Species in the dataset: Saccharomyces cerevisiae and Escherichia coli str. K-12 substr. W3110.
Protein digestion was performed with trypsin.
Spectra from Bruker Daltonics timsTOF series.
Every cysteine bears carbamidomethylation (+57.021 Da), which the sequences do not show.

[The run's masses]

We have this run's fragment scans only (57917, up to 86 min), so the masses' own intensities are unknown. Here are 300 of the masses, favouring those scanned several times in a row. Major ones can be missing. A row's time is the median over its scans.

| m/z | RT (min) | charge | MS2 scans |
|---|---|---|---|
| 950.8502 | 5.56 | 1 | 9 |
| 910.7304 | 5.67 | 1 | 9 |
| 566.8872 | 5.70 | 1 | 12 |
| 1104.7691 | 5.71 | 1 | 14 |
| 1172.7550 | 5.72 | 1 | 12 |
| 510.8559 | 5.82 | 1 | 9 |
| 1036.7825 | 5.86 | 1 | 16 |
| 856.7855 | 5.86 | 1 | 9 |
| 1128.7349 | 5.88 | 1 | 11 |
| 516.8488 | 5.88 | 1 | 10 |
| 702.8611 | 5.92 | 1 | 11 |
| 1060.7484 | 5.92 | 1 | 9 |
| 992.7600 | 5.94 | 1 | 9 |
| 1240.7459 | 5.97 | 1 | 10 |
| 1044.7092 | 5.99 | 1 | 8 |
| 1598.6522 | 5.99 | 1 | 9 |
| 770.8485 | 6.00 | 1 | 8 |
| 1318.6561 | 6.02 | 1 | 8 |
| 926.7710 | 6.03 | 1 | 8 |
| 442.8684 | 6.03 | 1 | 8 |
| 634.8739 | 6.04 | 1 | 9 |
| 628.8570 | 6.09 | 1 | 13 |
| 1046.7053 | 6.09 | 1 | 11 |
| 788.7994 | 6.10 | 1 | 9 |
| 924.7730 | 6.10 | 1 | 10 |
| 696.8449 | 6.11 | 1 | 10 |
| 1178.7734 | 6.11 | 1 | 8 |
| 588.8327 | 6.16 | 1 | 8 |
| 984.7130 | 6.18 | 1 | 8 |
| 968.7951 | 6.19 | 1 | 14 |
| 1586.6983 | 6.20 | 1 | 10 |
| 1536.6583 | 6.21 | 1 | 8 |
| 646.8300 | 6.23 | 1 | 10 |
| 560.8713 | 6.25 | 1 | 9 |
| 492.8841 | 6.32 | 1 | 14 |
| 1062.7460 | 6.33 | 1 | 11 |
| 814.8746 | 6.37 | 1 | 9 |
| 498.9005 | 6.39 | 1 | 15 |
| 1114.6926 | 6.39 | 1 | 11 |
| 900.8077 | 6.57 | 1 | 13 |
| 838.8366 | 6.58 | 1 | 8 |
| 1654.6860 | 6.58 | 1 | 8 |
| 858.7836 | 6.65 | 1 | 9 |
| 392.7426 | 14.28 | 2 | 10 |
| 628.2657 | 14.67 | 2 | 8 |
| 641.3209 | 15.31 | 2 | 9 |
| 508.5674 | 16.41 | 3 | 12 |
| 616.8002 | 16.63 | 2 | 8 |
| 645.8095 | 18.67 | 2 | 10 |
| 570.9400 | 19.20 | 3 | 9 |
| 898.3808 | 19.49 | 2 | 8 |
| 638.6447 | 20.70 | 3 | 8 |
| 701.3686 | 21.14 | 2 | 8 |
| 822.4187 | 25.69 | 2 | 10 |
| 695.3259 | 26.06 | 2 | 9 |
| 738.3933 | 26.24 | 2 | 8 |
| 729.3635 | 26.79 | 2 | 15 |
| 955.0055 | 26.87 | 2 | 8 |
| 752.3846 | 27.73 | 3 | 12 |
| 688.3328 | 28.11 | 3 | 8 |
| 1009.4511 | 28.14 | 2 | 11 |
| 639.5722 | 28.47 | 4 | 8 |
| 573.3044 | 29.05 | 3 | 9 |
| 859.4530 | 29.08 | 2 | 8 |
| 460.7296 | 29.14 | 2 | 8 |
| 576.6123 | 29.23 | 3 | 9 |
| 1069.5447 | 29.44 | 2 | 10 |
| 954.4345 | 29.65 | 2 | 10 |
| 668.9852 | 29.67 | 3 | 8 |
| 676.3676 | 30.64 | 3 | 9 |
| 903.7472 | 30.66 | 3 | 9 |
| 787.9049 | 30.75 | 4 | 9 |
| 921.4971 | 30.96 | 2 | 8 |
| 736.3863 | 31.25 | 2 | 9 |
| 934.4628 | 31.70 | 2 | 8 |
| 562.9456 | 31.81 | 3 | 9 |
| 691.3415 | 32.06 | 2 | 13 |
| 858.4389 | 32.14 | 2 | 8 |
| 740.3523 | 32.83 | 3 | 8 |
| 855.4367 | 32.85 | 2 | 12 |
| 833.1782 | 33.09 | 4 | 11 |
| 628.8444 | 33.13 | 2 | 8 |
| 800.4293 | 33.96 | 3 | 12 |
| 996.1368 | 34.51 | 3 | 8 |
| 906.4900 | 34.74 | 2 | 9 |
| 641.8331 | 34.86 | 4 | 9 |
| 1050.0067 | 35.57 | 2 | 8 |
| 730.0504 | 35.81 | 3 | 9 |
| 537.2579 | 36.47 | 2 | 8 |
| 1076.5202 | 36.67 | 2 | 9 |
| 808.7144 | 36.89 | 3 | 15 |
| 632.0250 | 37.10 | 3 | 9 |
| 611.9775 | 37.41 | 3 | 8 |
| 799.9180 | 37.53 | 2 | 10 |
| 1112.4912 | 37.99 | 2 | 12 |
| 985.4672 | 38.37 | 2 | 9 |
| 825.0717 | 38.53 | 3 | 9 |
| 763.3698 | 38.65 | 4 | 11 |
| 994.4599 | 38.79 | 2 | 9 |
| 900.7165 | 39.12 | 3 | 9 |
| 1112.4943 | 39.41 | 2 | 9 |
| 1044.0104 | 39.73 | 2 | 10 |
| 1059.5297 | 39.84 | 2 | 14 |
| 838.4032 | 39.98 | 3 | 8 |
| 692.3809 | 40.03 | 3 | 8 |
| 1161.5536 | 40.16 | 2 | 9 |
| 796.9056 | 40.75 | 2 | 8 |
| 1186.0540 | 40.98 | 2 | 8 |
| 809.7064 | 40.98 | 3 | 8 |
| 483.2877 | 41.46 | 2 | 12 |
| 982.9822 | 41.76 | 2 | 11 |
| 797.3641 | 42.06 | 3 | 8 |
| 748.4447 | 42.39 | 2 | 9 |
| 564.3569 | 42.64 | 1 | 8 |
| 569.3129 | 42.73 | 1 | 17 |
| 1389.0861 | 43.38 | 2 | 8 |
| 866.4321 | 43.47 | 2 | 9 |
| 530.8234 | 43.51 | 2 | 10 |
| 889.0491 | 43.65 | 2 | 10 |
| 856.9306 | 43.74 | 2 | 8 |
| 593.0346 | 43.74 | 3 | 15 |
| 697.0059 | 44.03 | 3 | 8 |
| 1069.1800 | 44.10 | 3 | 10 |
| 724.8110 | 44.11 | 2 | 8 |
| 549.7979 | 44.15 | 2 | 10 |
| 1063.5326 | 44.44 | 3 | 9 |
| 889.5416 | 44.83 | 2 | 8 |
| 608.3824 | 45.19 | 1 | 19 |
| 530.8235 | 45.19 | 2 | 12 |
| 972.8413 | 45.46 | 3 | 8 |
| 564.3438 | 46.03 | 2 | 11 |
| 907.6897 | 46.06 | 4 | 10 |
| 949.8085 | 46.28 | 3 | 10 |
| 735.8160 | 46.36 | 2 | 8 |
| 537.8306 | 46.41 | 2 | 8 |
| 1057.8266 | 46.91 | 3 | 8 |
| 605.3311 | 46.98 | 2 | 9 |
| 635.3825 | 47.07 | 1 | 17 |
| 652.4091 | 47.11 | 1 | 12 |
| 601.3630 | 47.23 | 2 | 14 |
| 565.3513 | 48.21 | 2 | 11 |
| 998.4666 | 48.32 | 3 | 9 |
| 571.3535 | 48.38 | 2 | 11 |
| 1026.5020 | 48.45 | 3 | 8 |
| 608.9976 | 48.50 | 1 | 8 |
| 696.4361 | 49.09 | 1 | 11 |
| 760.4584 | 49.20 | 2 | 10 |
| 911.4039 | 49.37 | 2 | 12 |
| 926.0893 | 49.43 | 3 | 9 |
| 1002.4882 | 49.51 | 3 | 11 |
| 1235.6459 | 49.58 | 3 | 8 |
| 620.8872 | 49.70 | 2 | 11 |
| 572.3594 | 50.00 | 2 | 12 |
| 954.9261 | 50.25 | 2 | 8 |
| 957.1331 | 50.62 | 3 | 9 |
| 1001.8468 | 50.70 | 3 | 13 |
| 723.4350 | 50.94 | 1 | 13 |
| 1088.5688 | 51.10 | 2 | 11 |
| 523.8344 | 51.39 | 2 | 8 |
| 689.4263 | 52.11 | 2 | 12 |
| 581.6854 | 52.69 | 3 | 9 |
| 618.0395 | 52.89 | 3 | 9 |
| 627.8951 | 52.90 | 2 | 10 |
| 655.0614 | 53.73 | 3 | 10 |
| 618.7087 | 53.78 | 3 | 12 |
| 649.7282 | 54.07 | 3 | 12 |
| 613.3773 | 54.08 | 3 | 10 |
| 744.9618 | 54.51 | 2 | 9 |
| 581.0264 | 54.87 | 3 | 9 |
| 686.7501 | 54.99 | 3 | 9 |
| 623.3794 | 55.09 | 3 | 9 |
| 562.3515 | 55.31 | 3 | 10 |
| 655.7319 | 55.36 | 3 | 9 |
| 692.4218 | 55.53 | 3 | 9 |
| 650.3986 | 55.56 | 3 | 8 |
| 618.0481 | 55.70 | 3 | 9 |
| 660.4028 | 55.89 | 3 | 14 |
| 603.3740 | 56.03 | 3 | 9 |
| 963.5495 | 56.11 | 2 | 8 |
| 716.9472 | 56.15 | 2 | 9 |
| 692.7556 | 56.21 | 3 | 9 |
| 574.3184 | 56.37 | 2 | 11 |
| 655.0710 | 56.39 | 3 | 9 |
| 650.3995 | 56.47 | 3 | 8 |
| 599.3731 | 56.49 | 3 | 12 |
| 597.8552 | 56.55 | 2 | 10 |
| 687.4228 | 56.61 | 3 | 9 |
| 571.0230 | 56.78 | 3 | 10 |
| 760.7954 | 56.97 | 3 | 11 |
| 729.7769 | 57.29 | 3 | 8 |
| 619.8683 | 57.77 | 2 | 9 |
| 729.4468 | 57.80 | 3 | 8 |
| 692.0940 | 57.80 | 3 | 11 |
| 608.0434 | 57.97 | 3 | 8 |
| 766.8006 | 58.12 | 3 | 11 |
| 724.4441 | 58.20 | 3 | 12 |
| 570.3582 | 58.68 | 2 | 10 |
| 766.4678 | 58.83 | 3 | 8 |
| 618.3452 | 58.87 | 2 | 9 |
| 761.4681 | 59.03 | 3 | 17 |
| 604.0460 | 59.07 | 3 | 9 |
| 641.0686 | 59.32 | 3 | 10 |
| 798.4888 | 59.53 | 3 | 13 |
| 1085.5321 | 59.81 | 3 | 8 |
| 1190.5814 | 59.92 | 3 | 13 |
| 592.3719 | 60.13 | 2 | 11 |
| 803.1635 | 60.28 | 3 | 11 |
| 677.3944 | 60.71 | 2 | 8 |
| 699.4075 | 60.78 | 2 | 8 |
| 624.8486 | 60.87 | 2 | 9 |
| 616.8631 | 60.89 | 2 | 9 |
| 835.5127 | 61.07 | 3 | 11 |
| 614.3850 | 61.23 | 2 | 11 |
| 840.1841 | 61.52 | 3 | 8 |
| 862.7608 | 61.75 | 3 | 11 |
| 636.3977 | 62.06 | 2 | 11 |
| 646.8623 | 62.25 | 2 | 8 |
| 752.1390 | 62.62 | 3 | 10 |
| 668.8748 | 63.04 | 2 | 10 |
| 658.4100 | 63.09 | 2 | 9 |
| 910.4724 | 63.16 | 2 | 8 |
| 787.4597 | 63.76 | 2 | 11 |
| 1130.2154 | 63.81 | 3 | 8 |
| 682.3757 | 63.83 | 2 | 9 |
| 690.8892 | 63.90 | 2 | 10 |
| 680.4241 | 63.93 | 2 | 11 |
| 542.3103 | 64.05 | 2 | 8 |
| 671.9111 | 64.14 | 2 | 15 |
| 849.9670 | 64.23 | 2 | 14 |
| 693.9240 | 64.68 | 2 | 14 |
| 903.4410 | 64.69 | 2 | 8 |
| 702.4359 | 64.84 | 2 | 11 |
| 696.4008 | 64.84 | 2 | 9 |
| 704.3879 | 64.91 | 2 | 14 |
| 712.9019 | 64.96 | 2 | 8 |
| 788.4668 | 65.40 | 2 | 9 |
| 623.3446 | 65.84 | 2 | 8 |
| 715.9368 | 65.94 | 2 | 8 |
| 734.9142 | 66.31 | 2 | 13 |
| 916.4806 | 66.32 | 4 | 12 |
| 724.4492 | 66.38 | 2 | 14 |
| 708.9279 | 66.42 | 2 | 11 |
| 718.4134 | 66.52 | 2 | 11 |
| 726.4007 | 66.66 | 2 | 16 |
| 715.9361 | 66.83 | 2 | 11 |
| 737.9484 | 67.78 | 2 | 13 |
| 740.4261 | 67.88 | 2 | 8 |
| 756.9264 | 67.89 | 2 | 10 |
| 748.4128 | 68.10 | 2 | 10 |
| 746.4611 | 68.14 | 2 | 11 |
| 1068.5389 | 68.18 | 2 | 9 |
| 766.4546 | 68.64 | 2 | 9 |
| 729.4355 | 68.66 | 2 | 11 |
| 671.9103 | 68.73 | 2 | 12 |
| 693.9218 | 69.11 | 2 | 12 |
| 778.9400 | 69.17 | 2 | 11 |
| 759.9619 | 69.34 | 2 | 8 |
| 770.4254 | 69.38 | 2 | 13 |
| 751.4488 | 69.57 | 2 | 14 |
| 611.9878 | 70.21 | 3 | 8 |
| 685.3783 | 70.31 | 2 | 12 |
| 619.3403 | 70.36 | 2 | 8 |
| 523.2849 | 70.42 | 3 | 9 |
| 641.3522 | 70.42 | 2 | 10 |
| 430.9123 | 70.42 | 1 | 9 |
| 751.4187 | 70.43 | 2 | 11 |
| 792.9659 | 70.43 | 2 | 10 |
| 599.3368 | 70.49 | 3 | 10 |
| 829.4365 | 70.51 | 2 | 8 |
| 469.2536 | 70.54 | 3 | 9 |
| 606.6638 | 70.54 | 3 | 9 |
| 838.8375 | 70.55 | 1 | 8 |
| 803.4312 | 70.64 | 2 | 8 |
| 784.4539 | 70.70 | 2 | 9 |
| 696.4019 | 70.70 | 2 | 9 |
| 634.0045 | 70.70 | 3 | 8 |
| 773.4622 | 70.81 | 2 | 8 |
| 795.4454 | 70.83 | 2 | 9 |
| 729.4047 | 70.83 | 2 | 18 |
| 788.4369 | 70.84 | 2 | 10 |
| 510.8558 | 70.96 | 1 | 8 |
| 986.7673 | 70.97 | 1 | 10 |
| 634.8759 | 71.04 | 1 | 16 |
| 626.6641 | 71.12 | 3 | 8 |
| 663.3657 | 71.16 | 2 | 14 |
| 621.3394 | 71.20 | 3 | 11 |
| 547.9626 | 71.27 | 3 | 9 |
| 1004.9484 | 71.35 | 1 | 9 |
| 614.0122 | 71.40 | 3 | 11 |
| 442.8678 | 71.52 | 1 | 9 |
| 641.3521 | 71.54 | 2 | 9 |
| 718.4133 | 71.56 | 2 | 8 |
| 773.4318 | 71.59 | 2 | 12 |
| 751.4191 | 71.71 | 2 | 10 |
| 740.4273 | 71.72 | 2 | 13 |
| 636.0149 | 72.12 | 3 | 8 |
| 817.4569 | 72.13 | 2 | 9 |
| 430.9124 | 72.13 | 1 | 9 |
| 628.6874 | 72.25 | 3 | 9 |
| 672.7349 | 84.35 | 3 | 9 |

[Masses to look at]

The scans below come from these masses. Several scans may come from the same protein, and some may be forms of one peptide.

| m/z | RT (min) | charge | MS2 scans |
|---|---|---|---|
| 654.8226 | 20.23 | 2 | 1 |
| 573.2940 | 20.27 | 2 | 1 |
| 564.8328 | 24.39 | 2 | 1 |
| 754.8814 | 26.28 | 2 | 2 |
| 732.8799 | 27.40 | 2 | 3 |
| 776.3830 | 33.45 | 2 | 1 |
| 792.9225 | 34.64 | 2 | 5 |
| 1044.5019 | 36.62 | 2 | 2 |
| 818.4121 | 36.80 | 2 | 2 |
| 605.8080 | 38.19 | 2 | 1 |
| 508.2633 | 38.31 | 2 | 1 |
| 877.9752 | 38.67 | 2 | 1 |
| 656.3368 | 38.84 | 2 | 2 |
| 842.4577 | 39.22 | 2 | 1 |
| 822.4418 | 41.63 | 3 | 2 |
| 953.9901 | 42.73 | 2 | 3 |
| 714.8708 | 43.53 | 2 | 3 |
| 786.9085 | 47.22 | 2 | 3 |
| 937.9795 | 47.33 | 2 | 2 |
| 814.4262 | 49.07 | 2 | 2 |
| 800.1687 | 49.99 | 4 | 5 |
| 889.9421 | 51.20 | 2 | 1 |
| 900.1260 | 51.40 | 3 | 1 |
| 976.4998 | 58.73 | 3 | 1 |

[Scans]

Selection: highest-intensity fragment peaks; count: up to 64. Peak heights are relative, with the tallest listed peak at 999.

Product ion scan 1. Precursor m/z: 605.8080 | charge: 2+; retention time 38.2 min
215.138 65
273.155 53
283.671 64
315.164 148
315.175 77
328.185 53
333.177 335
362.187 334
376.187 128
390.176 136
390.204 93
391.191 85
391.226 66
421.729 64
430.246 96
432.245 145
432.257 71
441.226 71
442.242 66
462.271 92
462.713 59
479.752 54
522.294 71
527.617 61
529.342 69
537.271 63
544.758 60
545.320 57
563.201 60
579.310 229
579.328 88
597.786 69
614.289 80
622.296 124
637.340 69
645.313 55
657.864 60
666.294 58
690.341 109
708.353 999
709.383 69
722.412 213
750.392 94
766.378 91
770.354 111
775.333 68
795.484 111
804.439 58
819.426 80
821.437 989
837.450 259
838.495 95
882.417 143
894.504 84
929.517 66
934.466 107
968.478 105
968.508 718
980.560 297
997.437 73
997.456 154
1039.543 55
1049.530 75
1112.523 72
Putative peptide: GGGAFLEFVEGK (confidence 99%)
Protein: Phosphoglycerate kinase (pgk, Q8XD03)
Labelled peaks: y3+ 333.177, y4+ 432.245, y5+ 579.310, y6+ 708.353, y7+ 821.437, y8+ 968.508, y9+ 1039.543, b5+ 390.176, y3-H2O+ 315.164, y6-H2O+ 690.341, b7-H2O+ 614.289, internal EFV 376.187, internal FLE 390.204, internal FLEF 537.271

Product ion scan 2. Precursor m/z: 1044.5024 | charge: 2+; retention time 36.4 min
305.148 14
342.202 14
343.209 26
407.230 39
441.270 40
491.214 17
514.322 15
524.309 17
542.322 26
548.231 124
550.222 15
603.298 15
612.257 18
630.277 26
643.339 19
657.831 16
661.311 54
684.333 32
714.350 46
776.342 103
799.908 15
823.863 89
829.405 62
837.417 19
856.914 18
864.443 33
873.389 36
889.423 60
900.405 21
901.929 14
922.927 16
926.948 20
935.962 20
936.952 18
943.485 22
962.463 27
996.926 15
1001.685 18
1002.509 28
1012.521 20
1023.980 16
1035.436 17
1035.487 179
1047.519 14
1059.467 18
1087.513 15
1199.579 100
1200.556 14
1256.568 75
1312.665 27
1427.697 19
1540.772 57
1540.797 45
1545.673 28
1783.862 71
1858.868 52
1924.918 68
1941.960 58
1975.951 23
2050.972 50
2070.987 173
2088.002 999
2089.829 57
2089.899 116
Putative peptide: SVNDVKADEQILDIGDASAQ (confidence 99%)
Protein: Phosphoglycerate kinase (pgk, Q8XD03)
Labelled peaks: y3+ 305.148, y5+ 491.214, y6+ 548.231, y7+ 661.311, y8+ 776.342, y9+ 889.423, y10+ 1002.509, b6+ 643.339, b8+ 829.405, b11+ 1199.579, b12+ 1312.665, b13+ 1427.697, b13++ 714.350, b14+ 1540.797, b16++ 856.914, b17+ 1783.862, b18++ 935.962, b19+ 1941.960, b18-H2O++ 926.948, b19-NH3+ 1924.918, b19-H2O++ 962.463, precursor-H2O++ 1035.487, precursor+ 2088.002, internal ILD 342.202

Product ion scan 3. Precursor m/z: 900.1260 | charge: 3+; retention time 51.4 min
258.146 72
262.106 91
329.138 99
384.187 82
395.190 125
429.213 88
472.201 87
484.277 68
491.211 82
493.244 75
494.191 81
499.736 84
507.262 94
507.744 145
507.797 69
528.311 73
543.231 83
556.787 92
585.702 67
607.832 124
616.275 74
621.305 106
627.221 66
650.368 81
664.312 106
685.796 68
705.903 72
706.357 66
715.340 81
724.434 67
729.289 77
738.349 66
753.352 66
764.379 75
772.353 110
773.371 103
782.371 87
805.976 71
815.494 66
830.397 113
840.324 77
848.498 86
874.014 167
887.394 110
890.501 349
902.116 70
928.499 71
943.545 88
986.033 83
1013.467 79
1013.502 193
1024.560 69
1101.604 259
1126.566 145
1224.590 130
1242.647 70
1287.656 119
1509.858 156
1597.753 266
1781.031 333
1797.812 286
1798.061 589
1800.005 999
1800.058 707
Putative peptide: NDVKADEQILDIGDASAQELAEILK (confidence 90%)
Protein: Phosphoglycerate kinase (pgk, Q8XD03)
Labelled peaks: y7+ 815.494, y8+ 943.545, y9++ 507.797, y10+ 1101.604, y12+ 1287.656, b7+ 772.353, b9+ 1013.502, b10+ 1126.566, b11++ 621.305, b13++ 706.357, b15+ 1597.753, b11-NH3+ 1224.590

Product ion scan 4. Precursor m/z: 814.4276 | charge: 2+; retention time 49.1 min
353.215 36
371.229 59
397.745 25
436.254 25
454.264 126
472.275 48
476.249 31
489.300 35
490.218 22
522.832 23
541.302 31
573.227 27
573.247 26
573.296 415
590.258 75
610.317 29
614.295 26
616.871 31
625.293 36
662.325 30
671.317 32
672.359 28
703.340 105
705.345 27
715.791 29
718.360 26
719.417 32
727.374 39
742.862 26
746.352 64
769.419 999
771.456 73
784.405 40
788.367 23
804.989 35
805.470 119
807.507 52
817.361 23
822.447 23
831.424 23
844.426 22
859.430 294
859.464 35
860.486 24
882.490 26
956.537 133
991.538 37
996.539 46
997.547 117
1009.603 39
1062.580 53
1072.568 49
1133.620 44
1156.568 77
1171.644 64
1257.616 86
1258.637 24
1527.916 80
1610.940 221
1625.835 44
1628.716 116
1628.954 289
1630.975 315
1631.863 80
Putative peptide: (carb)-LLTTCNIPVPSDVR (confidence 90%)
Protein: Phosphoglycerate kinase (pgk, Q8XD03)
Labelled peaks: y4+ 476.249, y5+ 573.296, y6+ 672.359, y7+ 769.419, y8+ 882.490, y9+ 996.539, y10+ 1156.568, y11+ 1257.616, b3+ 371.229, b4+ 472.275, b6+ 746.352, b7+ 859.430, y12-NH3++ 671.317, y13-H2O++ 727.374, b3-H2O+ 353.215, b4-H2O+ 454.264, b5-H2O+ 614.295

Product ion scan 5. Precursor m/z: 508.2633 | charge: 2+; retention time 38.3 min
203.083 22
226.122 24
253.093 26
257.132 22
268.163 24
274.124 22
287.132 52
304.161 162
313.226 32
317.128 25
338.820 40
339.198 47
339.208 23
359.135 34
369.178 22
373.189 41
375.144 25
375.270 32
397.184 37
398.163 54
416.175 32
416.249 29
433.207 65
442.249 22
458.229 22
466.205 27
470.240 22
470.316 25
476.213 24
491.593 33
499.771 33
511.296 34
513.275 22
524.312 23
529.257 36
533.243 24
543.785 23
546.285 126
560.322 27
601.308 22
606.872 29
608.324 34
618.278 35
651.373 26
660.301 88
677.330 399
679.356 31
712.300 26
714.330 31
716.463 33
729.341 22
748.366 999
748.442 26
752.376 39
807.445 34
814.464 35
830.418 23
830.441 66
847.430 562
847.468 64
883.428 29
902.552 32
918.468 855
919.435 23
Putative peptide: PAVAMLEER (confidence 99%)
Protein: Phosphoglycerate kinase (pgk, Q8XD03)
Labelled peaks: y2+ 304.161, y3+ 433.207, y4+ 546.285, y5+ 677.330, y6+ 748.366, y7+ 847.430, y8+ 918.468, b3+ 268.163, b4+ 339.198, b5+ 470.240, y2-NH3+ 287.132, y3-NH3+ 416.175, y4-NH3+ 529.257, y5-NH3+ 660.301, y7-NH3+ 830.418, a5+ 442.249, internal AM 203.083, internal AVAM 373.189

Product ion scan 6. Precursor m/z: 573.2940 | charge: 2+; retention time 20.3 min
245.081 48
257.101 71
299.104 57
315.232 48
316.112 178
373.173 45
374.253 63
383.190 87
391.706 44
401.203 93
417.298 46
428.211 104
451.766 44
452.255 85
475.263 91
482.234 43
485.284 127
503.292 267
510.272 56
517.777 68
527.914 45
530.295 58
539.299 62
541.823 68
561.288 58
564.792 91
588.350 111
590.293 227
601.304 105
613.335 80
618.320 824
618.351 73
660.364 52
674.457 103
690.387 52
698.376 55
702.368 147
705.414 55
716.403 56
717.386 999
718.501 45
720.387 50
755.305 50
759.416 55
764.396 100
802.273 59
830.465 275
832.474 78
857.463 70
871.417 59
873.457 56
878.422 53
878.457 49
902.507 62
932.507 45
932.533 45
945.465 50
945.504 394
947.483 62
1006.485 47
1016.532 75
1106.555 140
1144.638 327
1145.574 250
Putative peptide: EADLVDEAKR (confidence 99%)
Protein: Phosphoglycerate kinase (pgk, Q8XD03)
Labelled peaks: y3+ 374.253, y4+ 503.292, y5+ 618.320, y6+ 717.386, y7+ 830.465, y8+ 945.504, y9+ 1016.532, b3+ 316.112, y4-H2O+ 485.284, precursor+ 1145.574

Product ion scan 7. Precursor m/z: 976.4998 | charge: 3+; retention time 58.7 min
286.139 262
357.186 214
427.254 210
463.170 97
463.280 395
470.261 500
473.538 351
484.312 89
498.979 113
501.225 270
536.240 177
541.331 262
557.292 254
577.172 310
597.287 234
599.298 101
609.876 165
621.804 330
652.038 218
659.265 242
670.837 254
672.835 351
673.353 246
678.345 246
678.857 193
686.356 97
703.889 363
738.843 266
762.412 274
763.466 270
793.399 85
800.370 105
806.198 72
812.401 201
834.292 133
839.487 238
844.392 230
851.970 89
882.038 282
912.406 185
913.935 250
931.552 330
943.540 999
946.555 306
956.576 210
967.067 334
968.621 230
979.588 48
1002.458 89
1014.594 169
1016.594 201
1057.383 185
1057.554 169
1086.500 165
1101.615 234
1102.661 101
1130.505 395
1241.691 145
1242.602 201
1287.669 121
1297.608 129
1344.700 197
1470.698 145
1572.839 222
Putative peptide: no reliable match

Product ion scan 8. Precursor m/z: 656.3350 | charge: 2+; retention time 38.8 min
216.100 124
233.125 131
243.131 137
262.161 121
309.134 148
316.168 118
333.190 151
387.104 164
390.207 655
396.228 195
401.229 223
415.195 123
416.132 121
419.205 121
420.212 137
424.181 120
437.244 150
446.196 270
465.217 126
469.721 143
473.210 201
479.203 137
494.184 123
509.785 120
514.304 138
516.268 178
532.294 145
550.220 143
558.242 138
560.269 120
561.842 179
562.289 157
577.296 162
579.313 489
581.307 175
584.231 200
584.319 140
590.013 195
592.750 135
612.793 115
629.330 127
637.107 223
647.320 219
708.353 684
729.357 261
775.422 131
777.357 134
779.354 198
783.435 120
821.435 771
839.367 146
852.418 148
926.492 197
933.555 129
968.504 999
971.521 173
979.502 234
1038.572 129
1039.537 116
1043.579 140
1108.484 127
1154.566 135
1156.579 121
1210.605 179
Against scan 1, the neutral mass is about 101.05 Da heavier. The peaks in common include scan 1's y5+, y6+, y7+, y8+ and y9+.
Putative peptide: TGGGAFLEFVEGK (confidence 99%)
Protein: Phosphoglycerate kinase (pgk, Q8XD03)
Labelled peaks: y5+ 579.313, y6+ 708.353, y7+ 821.435, y8+ 968.504, y9+ 1039.537, y11++ 577.296, y12+ 1210.605, b3+ 216.100, b10+ 979.502, y5-NH3+ 562.289, b6-H2O+ 473.210, precursor-H2O++ 647.320

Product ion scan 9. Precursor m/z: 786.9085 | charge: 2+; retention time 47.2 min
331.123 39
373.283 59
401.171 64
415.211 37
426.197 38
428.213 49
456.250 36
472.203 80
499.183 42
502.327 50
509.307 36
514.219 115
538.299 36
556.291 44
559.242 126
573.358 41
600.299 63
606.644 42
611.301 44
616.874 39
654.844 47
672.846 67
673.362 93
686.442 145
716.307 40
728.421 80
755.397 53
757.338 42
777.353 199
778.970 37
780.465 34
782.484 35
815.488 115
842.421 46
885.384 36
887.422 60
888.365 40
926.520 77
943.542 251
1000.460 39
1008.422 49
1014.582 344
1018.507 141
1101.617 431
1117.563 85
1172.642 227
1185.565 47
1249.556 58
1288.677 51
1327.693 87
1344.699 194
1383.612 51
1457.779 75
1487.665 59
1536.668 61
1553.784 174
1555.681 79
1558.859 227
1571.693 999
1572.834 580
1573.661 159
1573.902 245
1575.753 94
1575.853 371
Compared with scan 3, the neutral mass is about 1125.55 Da lighter. Shared peaks include that scan's y7+, y8+ and y10+. Moved by the same mass: scan 3's b15+ to 472.203 (b5+ here).
Putative peptide: DIGDASAQELAEILK (confidence 99%)
Protein: Phosphoglycerate kinase (pgk, Q8XD03)
Labelled peaks: y3+ 373.283, y4+ 502.327, y5+ 573.358, y6+ 686.442, y7+ 815.488, y8+ 943.542, y9+ 1014.582, y10+ 1101.617, y11+ 1172.642, y13+ 1344.699, y13++ 672.846, y14+ 1457.779, b4+ 401.171, b5+ 472.203, b6+ 559.242, b10+ 1000.460, y8-NH3+ 926.520, y13-NH3+ 1327.693, internal GDAS 331.123

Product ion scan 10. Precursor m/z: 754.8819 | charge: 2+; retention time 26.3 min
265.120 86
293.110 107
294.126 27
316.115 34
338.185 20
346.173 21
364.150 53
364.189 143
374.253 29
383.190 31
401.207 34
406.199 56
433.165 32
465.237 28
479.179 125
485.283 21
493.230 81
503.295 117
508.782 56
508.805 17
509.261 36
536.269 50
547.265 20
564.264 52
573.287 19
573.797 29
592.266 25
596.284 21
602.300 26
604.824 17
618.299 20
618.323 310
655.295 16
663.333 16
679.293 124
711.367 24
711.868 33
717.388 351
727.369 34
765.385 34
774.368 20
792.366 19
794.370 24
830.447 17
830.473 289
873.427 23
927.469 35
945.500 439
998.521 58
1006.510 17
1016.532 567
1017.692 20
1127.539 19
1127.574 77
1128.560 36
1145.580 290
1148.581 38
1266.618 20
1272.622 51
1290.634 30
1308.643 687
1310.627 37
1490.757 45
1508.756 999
Relative to scan 6, this peptide measures about 363.18 Da heavier. Recurring here: scan 6's y3+, y4+, y5+, y6+, y7+, y8+ and y9+. Shifted by that mass: that scan's b3+ to 679.293 (b6+ here).
Putative peptide: SLYEADLVDEAKR (confidence 99%)
Protein: Phosphoglycerate kinase (pgk, Q8XD03)
Labelled peaks: y3+ 374.253, y4+ 503.295, y5+ 618.323, y6+ 717.388, y7+ 830.473, y8+ 945.500, y9+ 1016.532, y10+ 1145.580, y10++ 573.287, y11+ 1308.643, y12++ 711.367, b3+ 364.189, b4+ 493.230, b5+ 564.264, b6+ 679.293, b7+ 792.366, y4-H2O+ 485.283, y9-H2O+ 998.521, y10-H2O+ 1127.574, y10-NH3+ 1128.560, y11-H2O+ 1290.634, b3-H2O+ 346.173, b7-H2O+ 774.368, b8-H2O+ 873.427, a4+ 465.237, a5+ 536.269, precursor+ 1508.756, internal EAD 316.115, internal YEA 364.150, internal LYE 406.199, internal YEAD 479.179, y12++ M+1 711.868

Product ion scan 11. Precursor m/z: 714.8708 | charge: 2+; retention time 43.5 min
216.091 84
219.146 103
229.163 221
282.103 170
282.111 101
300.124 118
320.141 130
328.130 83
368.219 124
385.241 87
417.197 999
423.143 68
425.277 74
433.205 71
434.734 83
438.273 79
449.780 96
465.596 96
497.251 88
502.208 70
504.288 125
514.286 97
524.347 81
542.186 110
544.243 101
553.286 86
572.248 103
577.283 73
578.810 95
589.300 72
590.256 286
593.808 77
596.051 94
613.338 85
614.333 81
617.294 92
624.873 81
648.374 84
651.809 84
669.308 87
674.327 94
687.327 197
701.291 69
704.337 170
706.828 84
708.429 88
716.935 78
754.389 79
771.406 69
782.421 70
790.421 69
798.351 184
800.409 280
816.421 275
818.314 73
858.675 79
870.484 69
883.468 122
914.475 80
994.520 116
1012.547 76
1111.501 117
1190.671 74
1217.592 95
Putative peptide: LLTTCNIPVPSDV (confidence 70%)
Protein: Phosphoglycerate kinase (pgk, Q8XD03), if the peptide is right
Labelled peaks: y3+ 320.141, y4+ 417.197, b5+ 589.300, b7+ 816.421, b9+ 1012.547

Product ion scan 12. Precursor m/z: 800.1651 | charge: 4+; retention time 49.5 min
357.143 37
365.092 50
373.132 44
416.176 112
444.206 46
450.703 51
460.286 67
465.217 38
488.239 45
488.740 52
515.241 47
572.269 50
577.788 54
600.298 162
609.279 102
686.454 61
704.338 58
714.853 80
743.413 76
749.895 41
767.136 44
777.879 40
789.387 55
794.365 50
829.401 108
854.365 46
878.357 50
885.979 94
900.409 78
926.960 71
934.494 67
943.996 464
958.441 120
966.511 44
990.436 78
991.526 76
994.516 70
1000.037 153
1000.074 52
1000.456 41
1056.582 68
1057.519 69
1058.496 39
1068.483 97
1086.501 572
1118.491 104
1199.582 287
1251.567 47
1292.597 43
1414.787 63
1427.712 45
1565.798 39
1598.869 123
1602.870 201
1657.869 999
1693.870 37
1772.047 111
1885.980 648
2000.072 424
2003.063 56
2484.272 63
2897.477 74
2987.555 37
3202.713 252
Compared with scan 2, this peptide measures about 1109.64 Da heavier. The peaks in common include scan 2's b8+, b11+ and b13+. Shifted by that mass: that scan's y3+ to 1414.787 (y13+ here), y6+ to 1657.869 (y16+ here), y8+ to 1885.980 (y18+ here).
Putative peptide: SVNDVKADEQILDIGDASAQELAEILKNAK (confidence 99%)
Protein: Phosphoglycerate kinase (pgk, Q8XD03)
Labelled peaks: y4+ 460.286, y6+ 686.454, y13+ 1414.787, y14++ 743.413, y16+ 1657.869, y17++ 885.979, y18+ 1885.980, y19++ 1000.037, y20++ 1056.582, y23+ 2484.272, y27+ 2897.477, y27+++ 966.511, b4+ 416.176, b5+ 515.241, b8+ 829.401, b9+ 958.441, b10+ 1086.501, b11+ 1199.582, b11++ 600.298, b13+ 1427.712, y18-H2O++ 934.494, y19-NH3++ 991.526, b10-H2O+ 1068.483, internal DEQ 373.132, internal KADE 444.206

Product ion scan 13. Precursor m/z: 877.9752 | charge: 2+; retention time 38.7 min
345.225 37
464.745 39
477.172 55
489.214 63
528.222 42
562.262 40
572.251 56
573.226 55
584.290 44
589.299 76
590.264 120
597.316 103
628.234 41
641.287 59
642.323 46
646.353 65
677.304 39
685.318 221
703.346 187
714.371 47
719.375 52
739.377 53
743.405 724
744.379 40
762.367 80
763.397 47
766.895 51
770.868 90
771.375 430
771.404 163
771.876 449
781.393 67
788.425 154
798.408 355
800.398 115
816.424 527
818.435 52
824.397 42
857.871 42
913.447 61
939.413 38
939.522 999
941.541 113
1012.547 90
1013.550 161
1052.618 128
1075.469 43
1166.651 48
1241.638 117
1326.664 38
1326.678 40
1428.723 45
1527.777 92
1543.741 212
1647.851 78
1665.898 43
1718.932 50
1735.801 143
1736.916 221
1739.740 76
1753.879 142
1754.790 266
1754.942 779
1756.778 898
Putative peptide: LLTTCNIPVPSDVRVA (confidence 99%)
Protein: Phosphoglycerate kinase (pgk, Q8XD03)
Labelled peaks: y3+ 345.225, y6+ 646.353, y7+ 743.405, y9+ 939.522, y10+ 1052.618, y11+ 1166.651, y12+ 1326.678, y13++ 714.371, b5+ 589.299, b6+ 703.346, b7+ 816.424, b9+ 1012.547, b15+ 1665.898, b7-H2O+ 798.408, precursor+ 1754.942, internal TTCN 477.172, internal TCNI 489.214

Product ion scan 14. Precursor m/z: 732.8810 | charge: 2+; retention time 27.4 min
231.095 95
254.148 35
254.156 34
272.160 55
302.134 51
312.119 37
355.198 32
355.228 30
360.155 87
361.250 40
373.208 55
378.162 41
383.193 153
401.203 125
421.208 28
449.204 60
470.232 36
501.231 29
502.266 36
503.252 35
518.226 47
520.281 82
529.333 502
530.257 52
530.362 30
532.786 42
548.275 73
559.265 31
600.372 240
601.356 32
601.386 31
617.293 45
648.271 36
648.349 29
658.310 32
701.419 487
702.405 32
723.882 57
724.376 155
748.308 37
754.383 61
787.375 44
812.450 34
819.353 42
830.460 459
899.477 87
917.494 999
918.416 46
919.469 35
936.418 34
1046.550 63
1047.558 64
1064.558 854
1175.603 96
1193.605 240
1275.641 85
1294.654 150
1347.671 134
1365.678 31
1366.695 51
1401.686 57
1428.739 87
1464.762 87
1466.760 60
Putative peptide: VATEFSETAPATLK (confidence 99%)
Protein: Phosphoglycerate kinase (pgk, Q8XD03)
Labelled peaks: y5+ 529.333, y6+ 600.372, y7+ 701.419, y8+ 830.460, y9+ 917.494, y10+ 1064.558, y10++ 532.786, y11+ 1193.605, y12+ 1294.654, y13+ 1365.678, b3+ 272.160, b4+ 401.203, b5+ 548.275, y8-H2O+ 812.450, y9-H2O+ 899.477, y10-H2O+ 1046.550, y11-H2O+ 1175.603, y13-H2O+ 1347.671, b3-H2O+ 254.148, b4-H2O+ 383.193, b5-H2O+ 530.257, b6-H2O+ 617.293, b9-H2O+ 918.416, a4+ 373.208, precursor-H2O++ 723.882, precursor-NH3++ 724.376, precursor+ 1464.762, internal ATE 302.134, internal ATEF 449.204, y10-H2O+ M+1 1047.558

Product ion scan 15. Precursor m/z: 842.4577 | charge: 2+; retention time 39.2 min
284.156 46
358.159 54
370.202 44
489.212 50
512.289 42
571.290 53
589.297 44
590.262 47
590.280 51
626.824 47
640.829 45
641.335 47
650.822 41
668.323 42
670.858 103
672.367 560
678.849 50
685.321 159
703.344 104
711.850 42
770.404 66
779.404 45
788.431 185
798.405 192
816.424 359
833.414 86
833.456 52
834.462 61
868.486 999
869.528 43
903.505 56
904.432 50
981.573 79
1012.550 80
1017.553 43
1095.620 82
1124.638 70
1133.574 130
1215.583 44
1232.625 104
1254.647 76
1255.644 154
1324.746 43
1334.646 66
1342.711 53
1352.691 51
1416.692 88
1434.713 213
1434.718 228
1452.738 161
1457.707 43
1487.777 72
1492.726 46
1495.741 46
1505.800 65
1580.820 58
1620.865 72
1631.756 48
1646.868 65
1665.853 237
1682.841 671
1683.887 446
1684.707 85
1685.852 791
Relative to scan 13, this peptide measures about 71.03 Da lighter. The peaks in common include that scan's b5+, b6+, b7+ and b9+. Moved by the same mass: scan 13's y7+ to 672.367 (y6+ here), y9+ to 868.486 (y8+ here), y10+ to 981.573 (y9+ here), y11+ to 1095.620 (y10+ here), y12+ to 1255.644 (y11+ here).
Putative peptide: LLTTCNIPVPSDVRV (confidence 90%)
Protein: Phosphoglycerate kinase (pgk, Q8XD03)
Labelled peaks: y6+ 672.367, y8+ 868.486, y9+ 981.573, y10+ 1095.620, y11+ 1255.644, y12++ 678.849, b5+ 589.297, b6+ 703.344, b7+ 816.424, b9+ 1012.550, b5-H2O+ 571.290, a7+ 788.431, precursor-H2O++ 833.456, internal TCNI 489.212

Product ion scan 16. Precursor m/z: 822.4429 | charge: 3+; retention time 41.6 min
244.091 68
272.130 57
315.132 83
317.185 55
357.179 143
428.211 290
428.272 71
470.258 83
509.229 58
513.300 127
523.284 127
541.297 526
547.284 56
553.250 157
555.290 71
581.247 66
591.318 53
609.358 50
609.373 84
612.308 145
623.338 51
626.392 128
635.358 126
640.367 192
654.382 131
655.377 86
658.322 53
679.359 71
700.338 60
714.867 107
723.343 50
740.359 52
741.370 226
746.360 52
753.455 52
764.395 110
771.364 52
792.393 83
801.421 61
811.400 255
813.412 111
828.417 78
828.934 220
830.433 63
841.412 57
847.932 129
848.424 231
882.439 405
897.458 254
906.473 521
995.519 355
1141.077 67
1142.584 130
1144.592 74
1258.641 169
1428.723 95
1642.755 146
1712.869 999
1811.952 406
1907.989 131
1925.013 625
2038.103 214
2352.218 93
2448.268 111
Putative peptide: IADQLIVGGGIANTFIAAQGHDVGK (confidence 99%)
Protein: Phosphoglycerate kinase (pgk, Q8XD03)
Labelled peaks: y5+ 555.290, y6+ 612.308, y7+ 740.359, y8+ 811.400, y9+ 882.439, y10+ 995.519, y11+ 1142.584, y13++ 679.359, y14+ 1428.723, y14++ 714.867, y17++ 828.417, y18+ 1712.869, y19+ 1811.952, y19++ 906.473, y20+ 1925.013, y21+ 2038.103, y24+ 2352.218, b4+ 428.211, b5+ 541.297, b6+ 654.382, b7+ 753.455, y7-NH3+ 723.343, y18-H2O++ 847.932, y18-NH3++ 848.424, y19-H2O++ 897.458, y20-NH3+ 1907.989, b5-H2O+ 523.284, a5+ 513.300, internal DQ 244.091, internal ADQ 315.132, internal DQL 357.179, internal DQLI 470.258

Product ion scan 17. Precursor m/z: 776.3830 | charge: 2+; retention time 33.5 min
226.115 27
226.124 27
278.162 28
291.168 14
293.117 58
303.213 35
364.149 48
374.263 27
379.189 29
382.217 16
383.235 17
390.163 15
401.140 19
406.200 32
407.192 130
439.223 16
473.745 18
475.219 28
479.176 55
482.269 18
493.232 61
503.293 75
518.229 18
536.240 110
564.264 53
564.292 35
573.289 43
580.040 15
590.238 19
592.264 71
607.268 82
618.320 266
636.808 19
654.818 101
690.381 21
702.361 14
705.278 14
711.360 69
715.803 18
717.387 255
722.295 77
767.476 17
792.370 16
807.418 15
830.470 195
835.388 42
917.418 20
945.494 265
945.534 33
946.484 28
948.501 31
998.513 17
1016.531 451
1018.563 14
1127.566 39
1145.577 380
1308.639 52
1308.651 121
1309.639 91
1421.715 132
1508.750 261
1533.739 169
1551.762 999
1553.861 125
Compared with scan 10, this peptide measures about 43.00 Da heavier. The peaks in common include that scan's y6+, y7+, y8+, y9+, y10+, y10++, y11+ and y12++. Moved by the same mass: scan 10's b3+ to 407.192, b4+ to 536.240, b5+ to 607.268, b6+ to 722.295, b7+ to 835.388.
Putative peptide: (carb)-SLYEADLVDEAKR (confidence 85%)
Protein: Phosphoglycerate kinase (pgk, Q8XD03)
Labelled peaks: y2+ 303.213, y4+ 503.293, y5+ 618.320, y6+ 717.387, y7+ 830.470, y8+ 945.494, y9+ 1016.531, y10+ 1145.577, y10++ 573.289, y11+ 1308.639, y11++ 654.818, y12+ 1421.715, y12++ 711.360, b3+ 407.192, b4+ 536.240, b5+ 607.268, b6+ 722.295, b7+ 835.388, y9-H2O+ 998.513, y10-H2O+ 1127.566, y10-H2O++ 564.292, y12-H2O++ 702.361, b2-H2O+ 226.115, b4-H2O+ 518.229, precursor+ 1551.762, internal YEA 364.149, internal YEAD 479.176

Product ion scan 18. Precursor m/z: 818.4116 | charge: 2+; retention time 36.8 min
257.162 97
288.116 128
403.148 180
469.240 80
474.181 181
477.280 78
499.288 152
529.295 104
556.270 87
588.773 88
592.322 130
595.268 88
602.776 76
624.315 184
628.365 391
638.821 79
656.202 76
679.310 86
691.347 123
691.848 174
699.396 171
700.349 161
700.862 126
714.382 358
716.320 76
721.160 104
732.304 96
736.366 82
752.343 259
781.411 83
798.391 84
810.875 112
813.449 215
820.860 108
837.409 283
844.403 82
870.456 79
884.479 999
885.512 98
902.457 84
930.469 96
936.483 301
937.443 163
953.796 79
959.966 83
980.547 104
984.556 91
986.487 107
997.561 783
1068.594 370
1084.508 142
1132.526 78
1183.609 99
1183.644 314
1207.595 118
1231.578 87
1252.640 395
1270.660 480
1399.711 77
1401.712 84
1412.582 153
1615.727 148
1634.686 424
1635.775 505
Putative peptide: KGTEIVANAIADSEAF (confidence 99%)
Protein: Phosphoglycerate kinase (pgk, Q8XD03)
Labelled peaks: y7+ 752.343, y9+ 937.443, b5+ 529.295, b6+ 628.365, b7+ 699.396, b8+ 813.449, b9+ 884.479, b10+ 997.561, b10++ 499.288, b11+ 1068.594, b12+ 1183.644, b12++ 592.322, b13+ 1270.660, b14+ 1399.711, b14++ 700.349, b10-NH3+ 980.547, b13-H2O+ 1252.640, b14-H2O++ 691.347, b14-NH3++ 691.848, internal GTE 288.116, internal ADSE 403.148

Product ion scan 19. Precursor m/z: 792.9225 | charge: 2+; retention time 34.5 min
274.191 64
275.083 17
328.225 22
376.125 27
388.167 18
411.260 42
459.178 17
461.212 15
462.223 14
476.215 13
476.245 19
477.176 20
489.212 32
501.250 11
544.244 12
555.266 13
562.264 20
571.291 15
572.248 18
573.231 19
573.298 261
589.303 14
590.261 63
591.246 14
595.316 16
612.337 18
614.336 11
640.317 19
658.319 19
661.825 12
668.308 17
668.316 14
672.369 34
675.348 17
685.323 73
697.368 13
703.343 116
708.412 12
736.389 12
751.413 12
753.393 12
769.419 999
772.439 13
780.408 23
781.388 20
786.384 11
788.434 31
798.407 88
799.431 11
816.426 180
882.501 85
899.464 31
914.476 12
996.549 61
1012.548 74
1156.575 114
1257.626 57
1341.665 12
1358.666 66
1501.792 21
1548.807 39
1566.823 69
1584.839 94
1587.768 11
Compared with scan 4, the neutral mass is about 43.01 Da lighter. Recurring here: that scan's y4+, y5+, y6+, y7+, y8+, y9+, y10+ and y11+. Moved by the same mass: that scan's b3+ to 328.225, b6+ to 703.343, b7+ to 816.426.
Putative peptide: LLTTCNIPVPSDVR (confidence 99%)
Protein: Phosphoglycerate kinase (pgk, Q8XD03)
Labelled peaks: y2+ 274.191, y4+ 476.245, y5+ 573.298, y6+ 672.369, y7+ 769.419, y8+ 882.501, y9+ 996.549, y10+ 1156.575, y11+ 1257.626, y12+ 1358.666, y13++ 736.389, b3+ 328.225, b5+ 589.303, b6+ 703.343, b7+ 816.426, b9+ 1012.548, y7-H2O+ 751.413, b4-H2O+ 411.260, b5-H2O+ 571.291, b6-H2O+ 685.323, b7-H2O+ 798.407, a6+ 675.348, a7+ 788.434, precursor+ 1584.839, internal CN 275.083, internal TCN 376.125, internal CNI 388.167, internal LTTC 476.215, internal TTCN 477.176, internal TCNI 489.212

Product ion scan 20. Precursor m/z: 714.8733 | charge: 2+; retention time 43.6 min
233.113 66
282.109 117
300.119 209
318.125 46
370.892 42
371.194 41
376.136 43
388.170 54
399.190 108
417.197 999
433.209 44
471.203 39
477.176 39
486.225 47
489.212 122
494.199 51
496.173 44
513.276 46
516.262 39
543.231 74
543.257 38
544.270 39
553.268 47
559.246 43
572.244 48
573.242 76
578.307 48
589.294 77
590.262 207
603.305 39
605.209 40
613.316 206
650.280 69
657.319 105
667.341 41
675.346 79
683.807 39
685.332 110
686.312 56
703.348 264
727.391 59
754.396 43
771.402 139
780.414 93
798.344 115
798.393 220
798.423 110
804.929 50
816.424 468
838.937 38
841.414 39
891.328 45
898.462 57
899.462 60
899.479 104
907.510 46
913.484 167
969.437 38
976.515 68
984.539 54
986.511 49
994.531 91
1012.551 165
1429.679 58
Against scan 19, the neutral mass is about 156.10 Da lighter. Shared peaks include scan 19's b5+, b6+, b7+ and b9+. Moved by the same mass: scan 19's y5+ to 417.197 (y4+ here), y6+ to 516.262 (y5+ here), y7+ to 613.316 (y6+ here).
Putative peptide: LLTTCNIPVPSDV (confidence 99%)
Protein: Phosphoglycerate kinase (pgk, Q8XD03)
Labelled peaks: y2+ 233.113, y4+ 417.197, y5+ 516.262, y6+ 613.316, b5+ 589.294, b6+ 703.348, b7+ 816.424, b8+ 913.484, b9+ 1012.551, y4-H2O+ 399.190, b6-H2O+ 685.332, b6-NH3+ 686.312, b7-H2O+ 798.423, b9-H2O+ 994.531, a6+ 675.346, internal PSD-H2O 282.109, internal PSD 300.119, internal TTCN 477.176, internal TCNI 489.212

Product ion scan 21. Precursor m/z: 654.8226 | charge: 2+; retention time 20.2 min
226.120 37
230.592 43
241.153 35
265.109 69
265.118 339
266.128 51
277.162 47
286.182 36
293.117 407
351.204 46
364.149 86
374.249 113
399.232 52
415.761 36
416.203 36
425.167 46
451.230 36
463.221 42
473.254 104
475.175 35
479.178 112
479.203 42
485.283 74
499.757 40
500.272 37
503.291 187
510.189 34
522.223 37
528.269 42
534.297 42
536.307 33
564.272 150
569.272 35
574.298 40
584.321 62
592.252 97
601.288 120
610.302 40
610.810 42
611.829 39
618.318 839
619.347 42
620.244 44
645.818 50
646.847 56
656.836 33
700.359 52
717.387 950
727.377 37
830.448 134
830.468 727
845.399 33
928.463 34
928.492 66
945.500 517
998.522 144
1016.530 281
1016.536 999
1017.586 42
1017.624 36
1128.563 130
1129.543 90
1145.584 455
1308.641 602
Against scan 6, the neutral mass is about 163.06 Da heavier. Recurring here: that scan's y3+, y4+, y5+, y6+, y7+, y8+ and y9+. Shifted by that mass: scan 6's b3+ to 479.178 (b4+ here).
Putative peptide: YEADLVDEAKR (confidence 99%)
Protein: Phosphoglycerate kinase (pgk, Q8XD03)
Labelled peaks: y3+ 374.249, y4+ 503.291, y5+ 618.318, y6+ 717.387, y7+ 830.468, y8+ 945.500, y8++ 473.254, y9+ 1016.536, y10+ 1145.584, b2+ 293.117, b3+ 364.149, b4+ 479.178, b5+ 592.252, y2-NH3+ 286.182, y4-H2O+ 485.283, y5-NH3+ 601.288, y6-NH3+ 700.359, y8-NH3+ 928.463, y9-H2O+ 998.522, y9-H2O++ 499.757, y10-NH3+ 1128.563, a2+ 265.118, precursor-H2O++ 645.818, precursor+ 1308.641

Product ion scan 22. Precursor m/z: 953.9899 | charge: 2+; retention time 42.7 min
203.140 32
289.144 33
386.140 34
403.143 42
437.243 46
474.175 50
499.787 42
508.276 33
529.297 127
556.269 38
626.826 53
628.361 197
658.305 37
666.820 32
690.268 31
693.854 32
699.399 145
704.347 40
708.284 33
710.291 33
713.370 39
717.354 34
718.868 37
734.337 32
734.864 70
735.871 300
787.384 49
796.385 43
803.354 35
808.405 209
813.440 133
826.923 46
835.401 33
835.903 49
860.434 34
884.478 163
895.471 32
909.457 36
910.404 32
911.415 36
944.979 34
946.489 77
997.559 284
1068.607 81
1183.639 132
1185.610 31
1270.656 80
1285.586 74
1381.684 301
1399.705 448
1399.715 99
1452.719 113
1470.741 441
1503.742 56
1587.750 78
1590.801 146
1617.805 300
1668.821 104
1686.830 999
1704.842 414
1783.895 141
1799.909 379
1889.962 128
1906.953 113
Against scan 18, this peptide measures about 271.16 Da heavier. Recurring here: that scan's b7+, b8+, b9+, b10+, b11+, b12+, b13+ and b14+.
Putative peptide: KGTEIVANAIADSEAFSIA (confidence 99%)
Protein: Phosphoglycerate kinase (pgk, Q8XD03)
Labelled peaks: y2+ 203.140, y4+ 437.243, y5+ 508.276, y9+ 910.404, b5+ 529.297, b6+ 628.361, b7+ 699.399, b8+ 813.440, b9+ 884.478, b10+ 997.559, b11+ 1068.607, b12+ 1183.639, b13+ 1270.656, b14+ 1399.705, b15+ 1470.741, b15++ 735.871, b16+ 1617.805, b17+ 1704.842, b18++ 909.457, b13-H2O++ 626.826, b14-H2O+ 1381.684, b15-H2O+ 1452.719, b17-H2O+ 1686.830, b18-H2O+ 1799.909, precursor-H2O++ 944.979, internal ADSE 403.143, y9+ M+1 911.415

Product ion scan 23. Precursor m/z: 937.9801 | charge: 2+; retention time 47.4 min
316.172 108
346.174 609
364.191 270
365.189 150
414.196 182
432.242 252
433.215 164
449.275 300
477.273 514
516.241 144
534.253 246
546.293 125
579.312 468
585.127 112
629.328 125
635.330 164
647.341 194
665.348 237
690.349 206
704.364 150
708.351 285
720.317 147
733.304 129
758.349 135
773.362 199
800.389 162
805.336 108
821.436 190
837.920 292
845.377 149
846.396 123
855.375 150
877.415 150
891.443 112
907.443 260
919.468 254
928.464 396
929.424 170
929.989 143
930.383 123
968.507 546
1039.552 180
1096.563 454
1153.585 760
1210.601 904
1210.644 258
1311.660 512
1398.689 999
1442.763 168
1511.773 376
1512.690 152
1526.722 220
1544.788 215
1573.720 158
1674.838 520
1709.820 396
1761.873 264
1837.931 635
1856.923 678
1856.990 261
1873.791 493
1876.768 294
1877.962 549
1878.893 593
Relative to scan 8, this peptide measures about 563.29 Da heavier. Shared peaks include that scan's y5+, y6+, y7+, y8+, y9+ and y12+.
Putative peptide: ISYISTGGGAFLEFVEGK (confidence 99%)
Protein: Phosphoglycerate kinase (pgk, Q8XD03)
Labelled peaks: y4+ 432.242, y5+ 579.312, y6+ 708.351, y7+ 821.436, y8+ 968.507, y9+ 1039.552, y10+ 1096.563, y11+ 1153.585, y12+ 1210.601, y13+ 1311.660, y14+ 1398.689, y15+ 1511.773, y16+ 1674.838, y16++ 837.920, y17+ 1761.873, b3+ 364.191, b4+ 477.273, b6+ 665.348, b10+ 907.443, y6-H2O+ 690.349, b3-H2O+ 346.174, b5-H2O+ 546.293, b6-H2O+ 647.341, b7-H2O+ 704.364, a4+ 449.275

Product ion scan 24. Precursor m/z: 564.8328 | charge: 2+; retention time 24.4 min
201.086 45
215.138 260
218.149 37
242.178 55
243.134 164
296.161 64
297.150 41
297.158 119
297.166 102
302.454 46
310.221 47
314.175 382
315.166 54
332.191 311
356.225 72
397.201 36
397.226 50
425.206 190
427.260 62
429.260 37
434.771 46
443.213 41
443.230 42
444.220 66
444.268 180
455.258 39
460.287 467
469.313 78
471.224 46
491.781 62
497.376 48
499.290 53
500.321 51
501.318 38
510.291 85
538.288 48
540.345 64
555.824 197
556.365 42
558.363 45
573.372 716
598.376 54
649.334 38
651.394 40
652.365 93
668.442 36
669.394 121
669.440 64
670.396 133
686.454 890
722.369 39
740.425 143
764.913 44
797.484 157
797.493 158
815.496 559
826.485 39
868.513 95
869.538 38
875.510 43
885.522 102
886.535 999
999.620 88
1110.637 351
Putative peptide: ELAEILKNAK (confidence 99%)
Protein: Phosphoglycerate kinase (pgk, Q8XD03)
Labelled peaks: y2+ 218.149, y3+ 332.191, y4+ 460.287, y5+ 573.372, y6+ 686.454, y7+ 815.496, y8+ 886.535, y9+ 999.620, b2+ 243.134, b4+ 443.213, b7+ 797.484, b9++ 491.781, y3-NH3+ 315.166, b3-H2O+ 296.161, b4-H2O+ 425.206, b5-H2O+ 538.288, a2+ 215.138, precursor-H2O++ 555.824, internal AE 201.086, internal ILKN 469.313

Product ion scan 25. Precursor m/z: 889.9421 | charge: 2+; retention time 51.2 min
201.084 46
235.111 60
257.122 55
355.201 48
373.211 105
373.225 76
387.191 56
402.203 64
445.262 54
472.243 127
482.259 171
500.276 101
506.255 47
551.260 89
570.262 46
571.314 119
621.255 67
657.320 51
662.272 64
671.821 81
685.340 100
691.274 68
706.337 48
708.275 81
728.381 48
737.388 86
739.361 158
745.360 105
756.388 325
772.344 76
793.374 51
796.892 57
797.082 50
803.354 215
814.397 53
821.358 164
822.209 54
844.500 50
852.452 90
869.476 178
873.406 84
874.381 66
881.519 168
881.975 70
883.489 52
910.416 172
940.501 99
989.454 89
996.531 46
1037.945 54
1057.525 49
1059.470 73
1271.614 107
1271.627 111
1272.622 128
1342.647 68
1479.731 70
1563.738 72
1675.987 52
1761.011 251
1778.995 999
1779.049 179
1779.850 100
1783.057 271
Against scan 22, this peptide measures about 128.10 Da lighter. The peaks in common include that scan's y9+. Moved by the same mass: that scan's b6+ to 500.276 (b5+ here), b7+ to 571.314 (b6+ here), b8+ to 685.340 (b7+ here), b9+ to 756.388 (b8+ here), b10+ to 869.476 (b9+ here).
Putative peptide: GTEIVANAIADSEAFSIA (confidence 90%)
Protein: Phosphoglycerate kinase (pgk, Q8XD03)
Labelled peaks: y9+ 910.416, b5+ 500.276, b6+ 571.314, b7+ 685.340, b8+ 756.388, b9+ 869.476, b10+ 940.501, b13+ 1271.614, b14+ 1342.647, y7-H2O+ 706.337, y8-H2O+ 821.358, b5-H2O+ 482.259, b8-NH3+ 739.361, b9-NH3+ 852.452, b13+ M+1 1272.622

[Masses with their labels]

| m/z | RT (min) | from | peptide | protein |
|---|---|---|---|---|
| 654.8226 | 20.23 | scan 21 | YEADLVDEAKR | pgk |
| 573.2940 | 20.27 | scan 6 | EADLVDEAKR | pgk |
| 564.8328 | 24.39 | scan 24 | ELAEILKNAK | pgk |
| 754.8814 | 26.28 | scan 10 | SLYEADLVDEAKR | pgk |
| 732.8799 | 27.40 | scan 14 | VATEFSETAPATLK | pgk |
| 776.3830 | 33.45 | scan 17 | (carb)-SLYEADLVDEAKR | pgk |
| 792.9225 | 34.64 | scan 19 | LLTTCNIPVPSDVR | pgk |
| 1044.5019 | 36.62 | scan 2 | SVNDVKADEQILDIGDASAQ | pgk |
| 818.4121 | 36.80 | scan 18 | KGTEIVANAIADSEAF | pgk |
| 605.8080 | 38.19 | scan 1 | GGGAFLEFVEGK | pgk |
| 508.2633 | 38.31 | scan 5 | PAVAMLEER | pgk |
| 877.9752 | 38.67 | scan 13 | LLTTCNIPVPSDVRVA | pgk |
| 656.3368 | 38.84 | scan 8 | TGGGAFLEFVEGK | pgk |
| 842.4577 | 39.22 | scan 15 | LLTTCNIPVPSDVRV | pgk |
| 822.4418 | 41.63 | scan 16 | IADQLIVGGGIANTFIAAQGHDVGK | pgk |
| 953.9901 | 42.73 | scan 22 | KGTEIVANAIADSEAFSIA | pgk |
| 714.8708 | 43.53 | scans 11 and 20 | LLTTCNIPVPSDV | pgk |
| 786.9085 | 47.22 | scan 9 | DIGDASAQELAEILK | pgk |
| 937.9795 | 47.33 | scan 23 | ISYISTGGGAFLEFVEGK | pgk |
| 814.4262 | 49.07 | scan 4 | (carb)-LLTTCNIPVPSDVR | pgk |
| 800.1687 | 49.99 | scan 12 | SVNDVKADEQILDIGDASAQELAEILKNAK | pgk |
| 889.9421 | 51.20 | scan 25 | GTEIVANAIADSEAFSIA | pgk |
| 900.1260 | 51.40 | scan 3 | NDVKADEQILDIGDASAQELAEILK | pgk |
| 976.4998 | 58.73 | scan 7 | unassigned | - |

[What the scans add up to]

- Scans 1, 2, 3, 4, 5, 6, 8, 9, 10, 12, 13, 14, 15, 16, 17, 18, 19, 20, 21, 22, 23, 24 and 25: 21 peptides of Phosphoglycerate kinase (pgk, Q8XD03). These scans cover residues 207-302, 320-338, 356-373 and 376-384 of its 387 residues. Scan 11 may belong here too.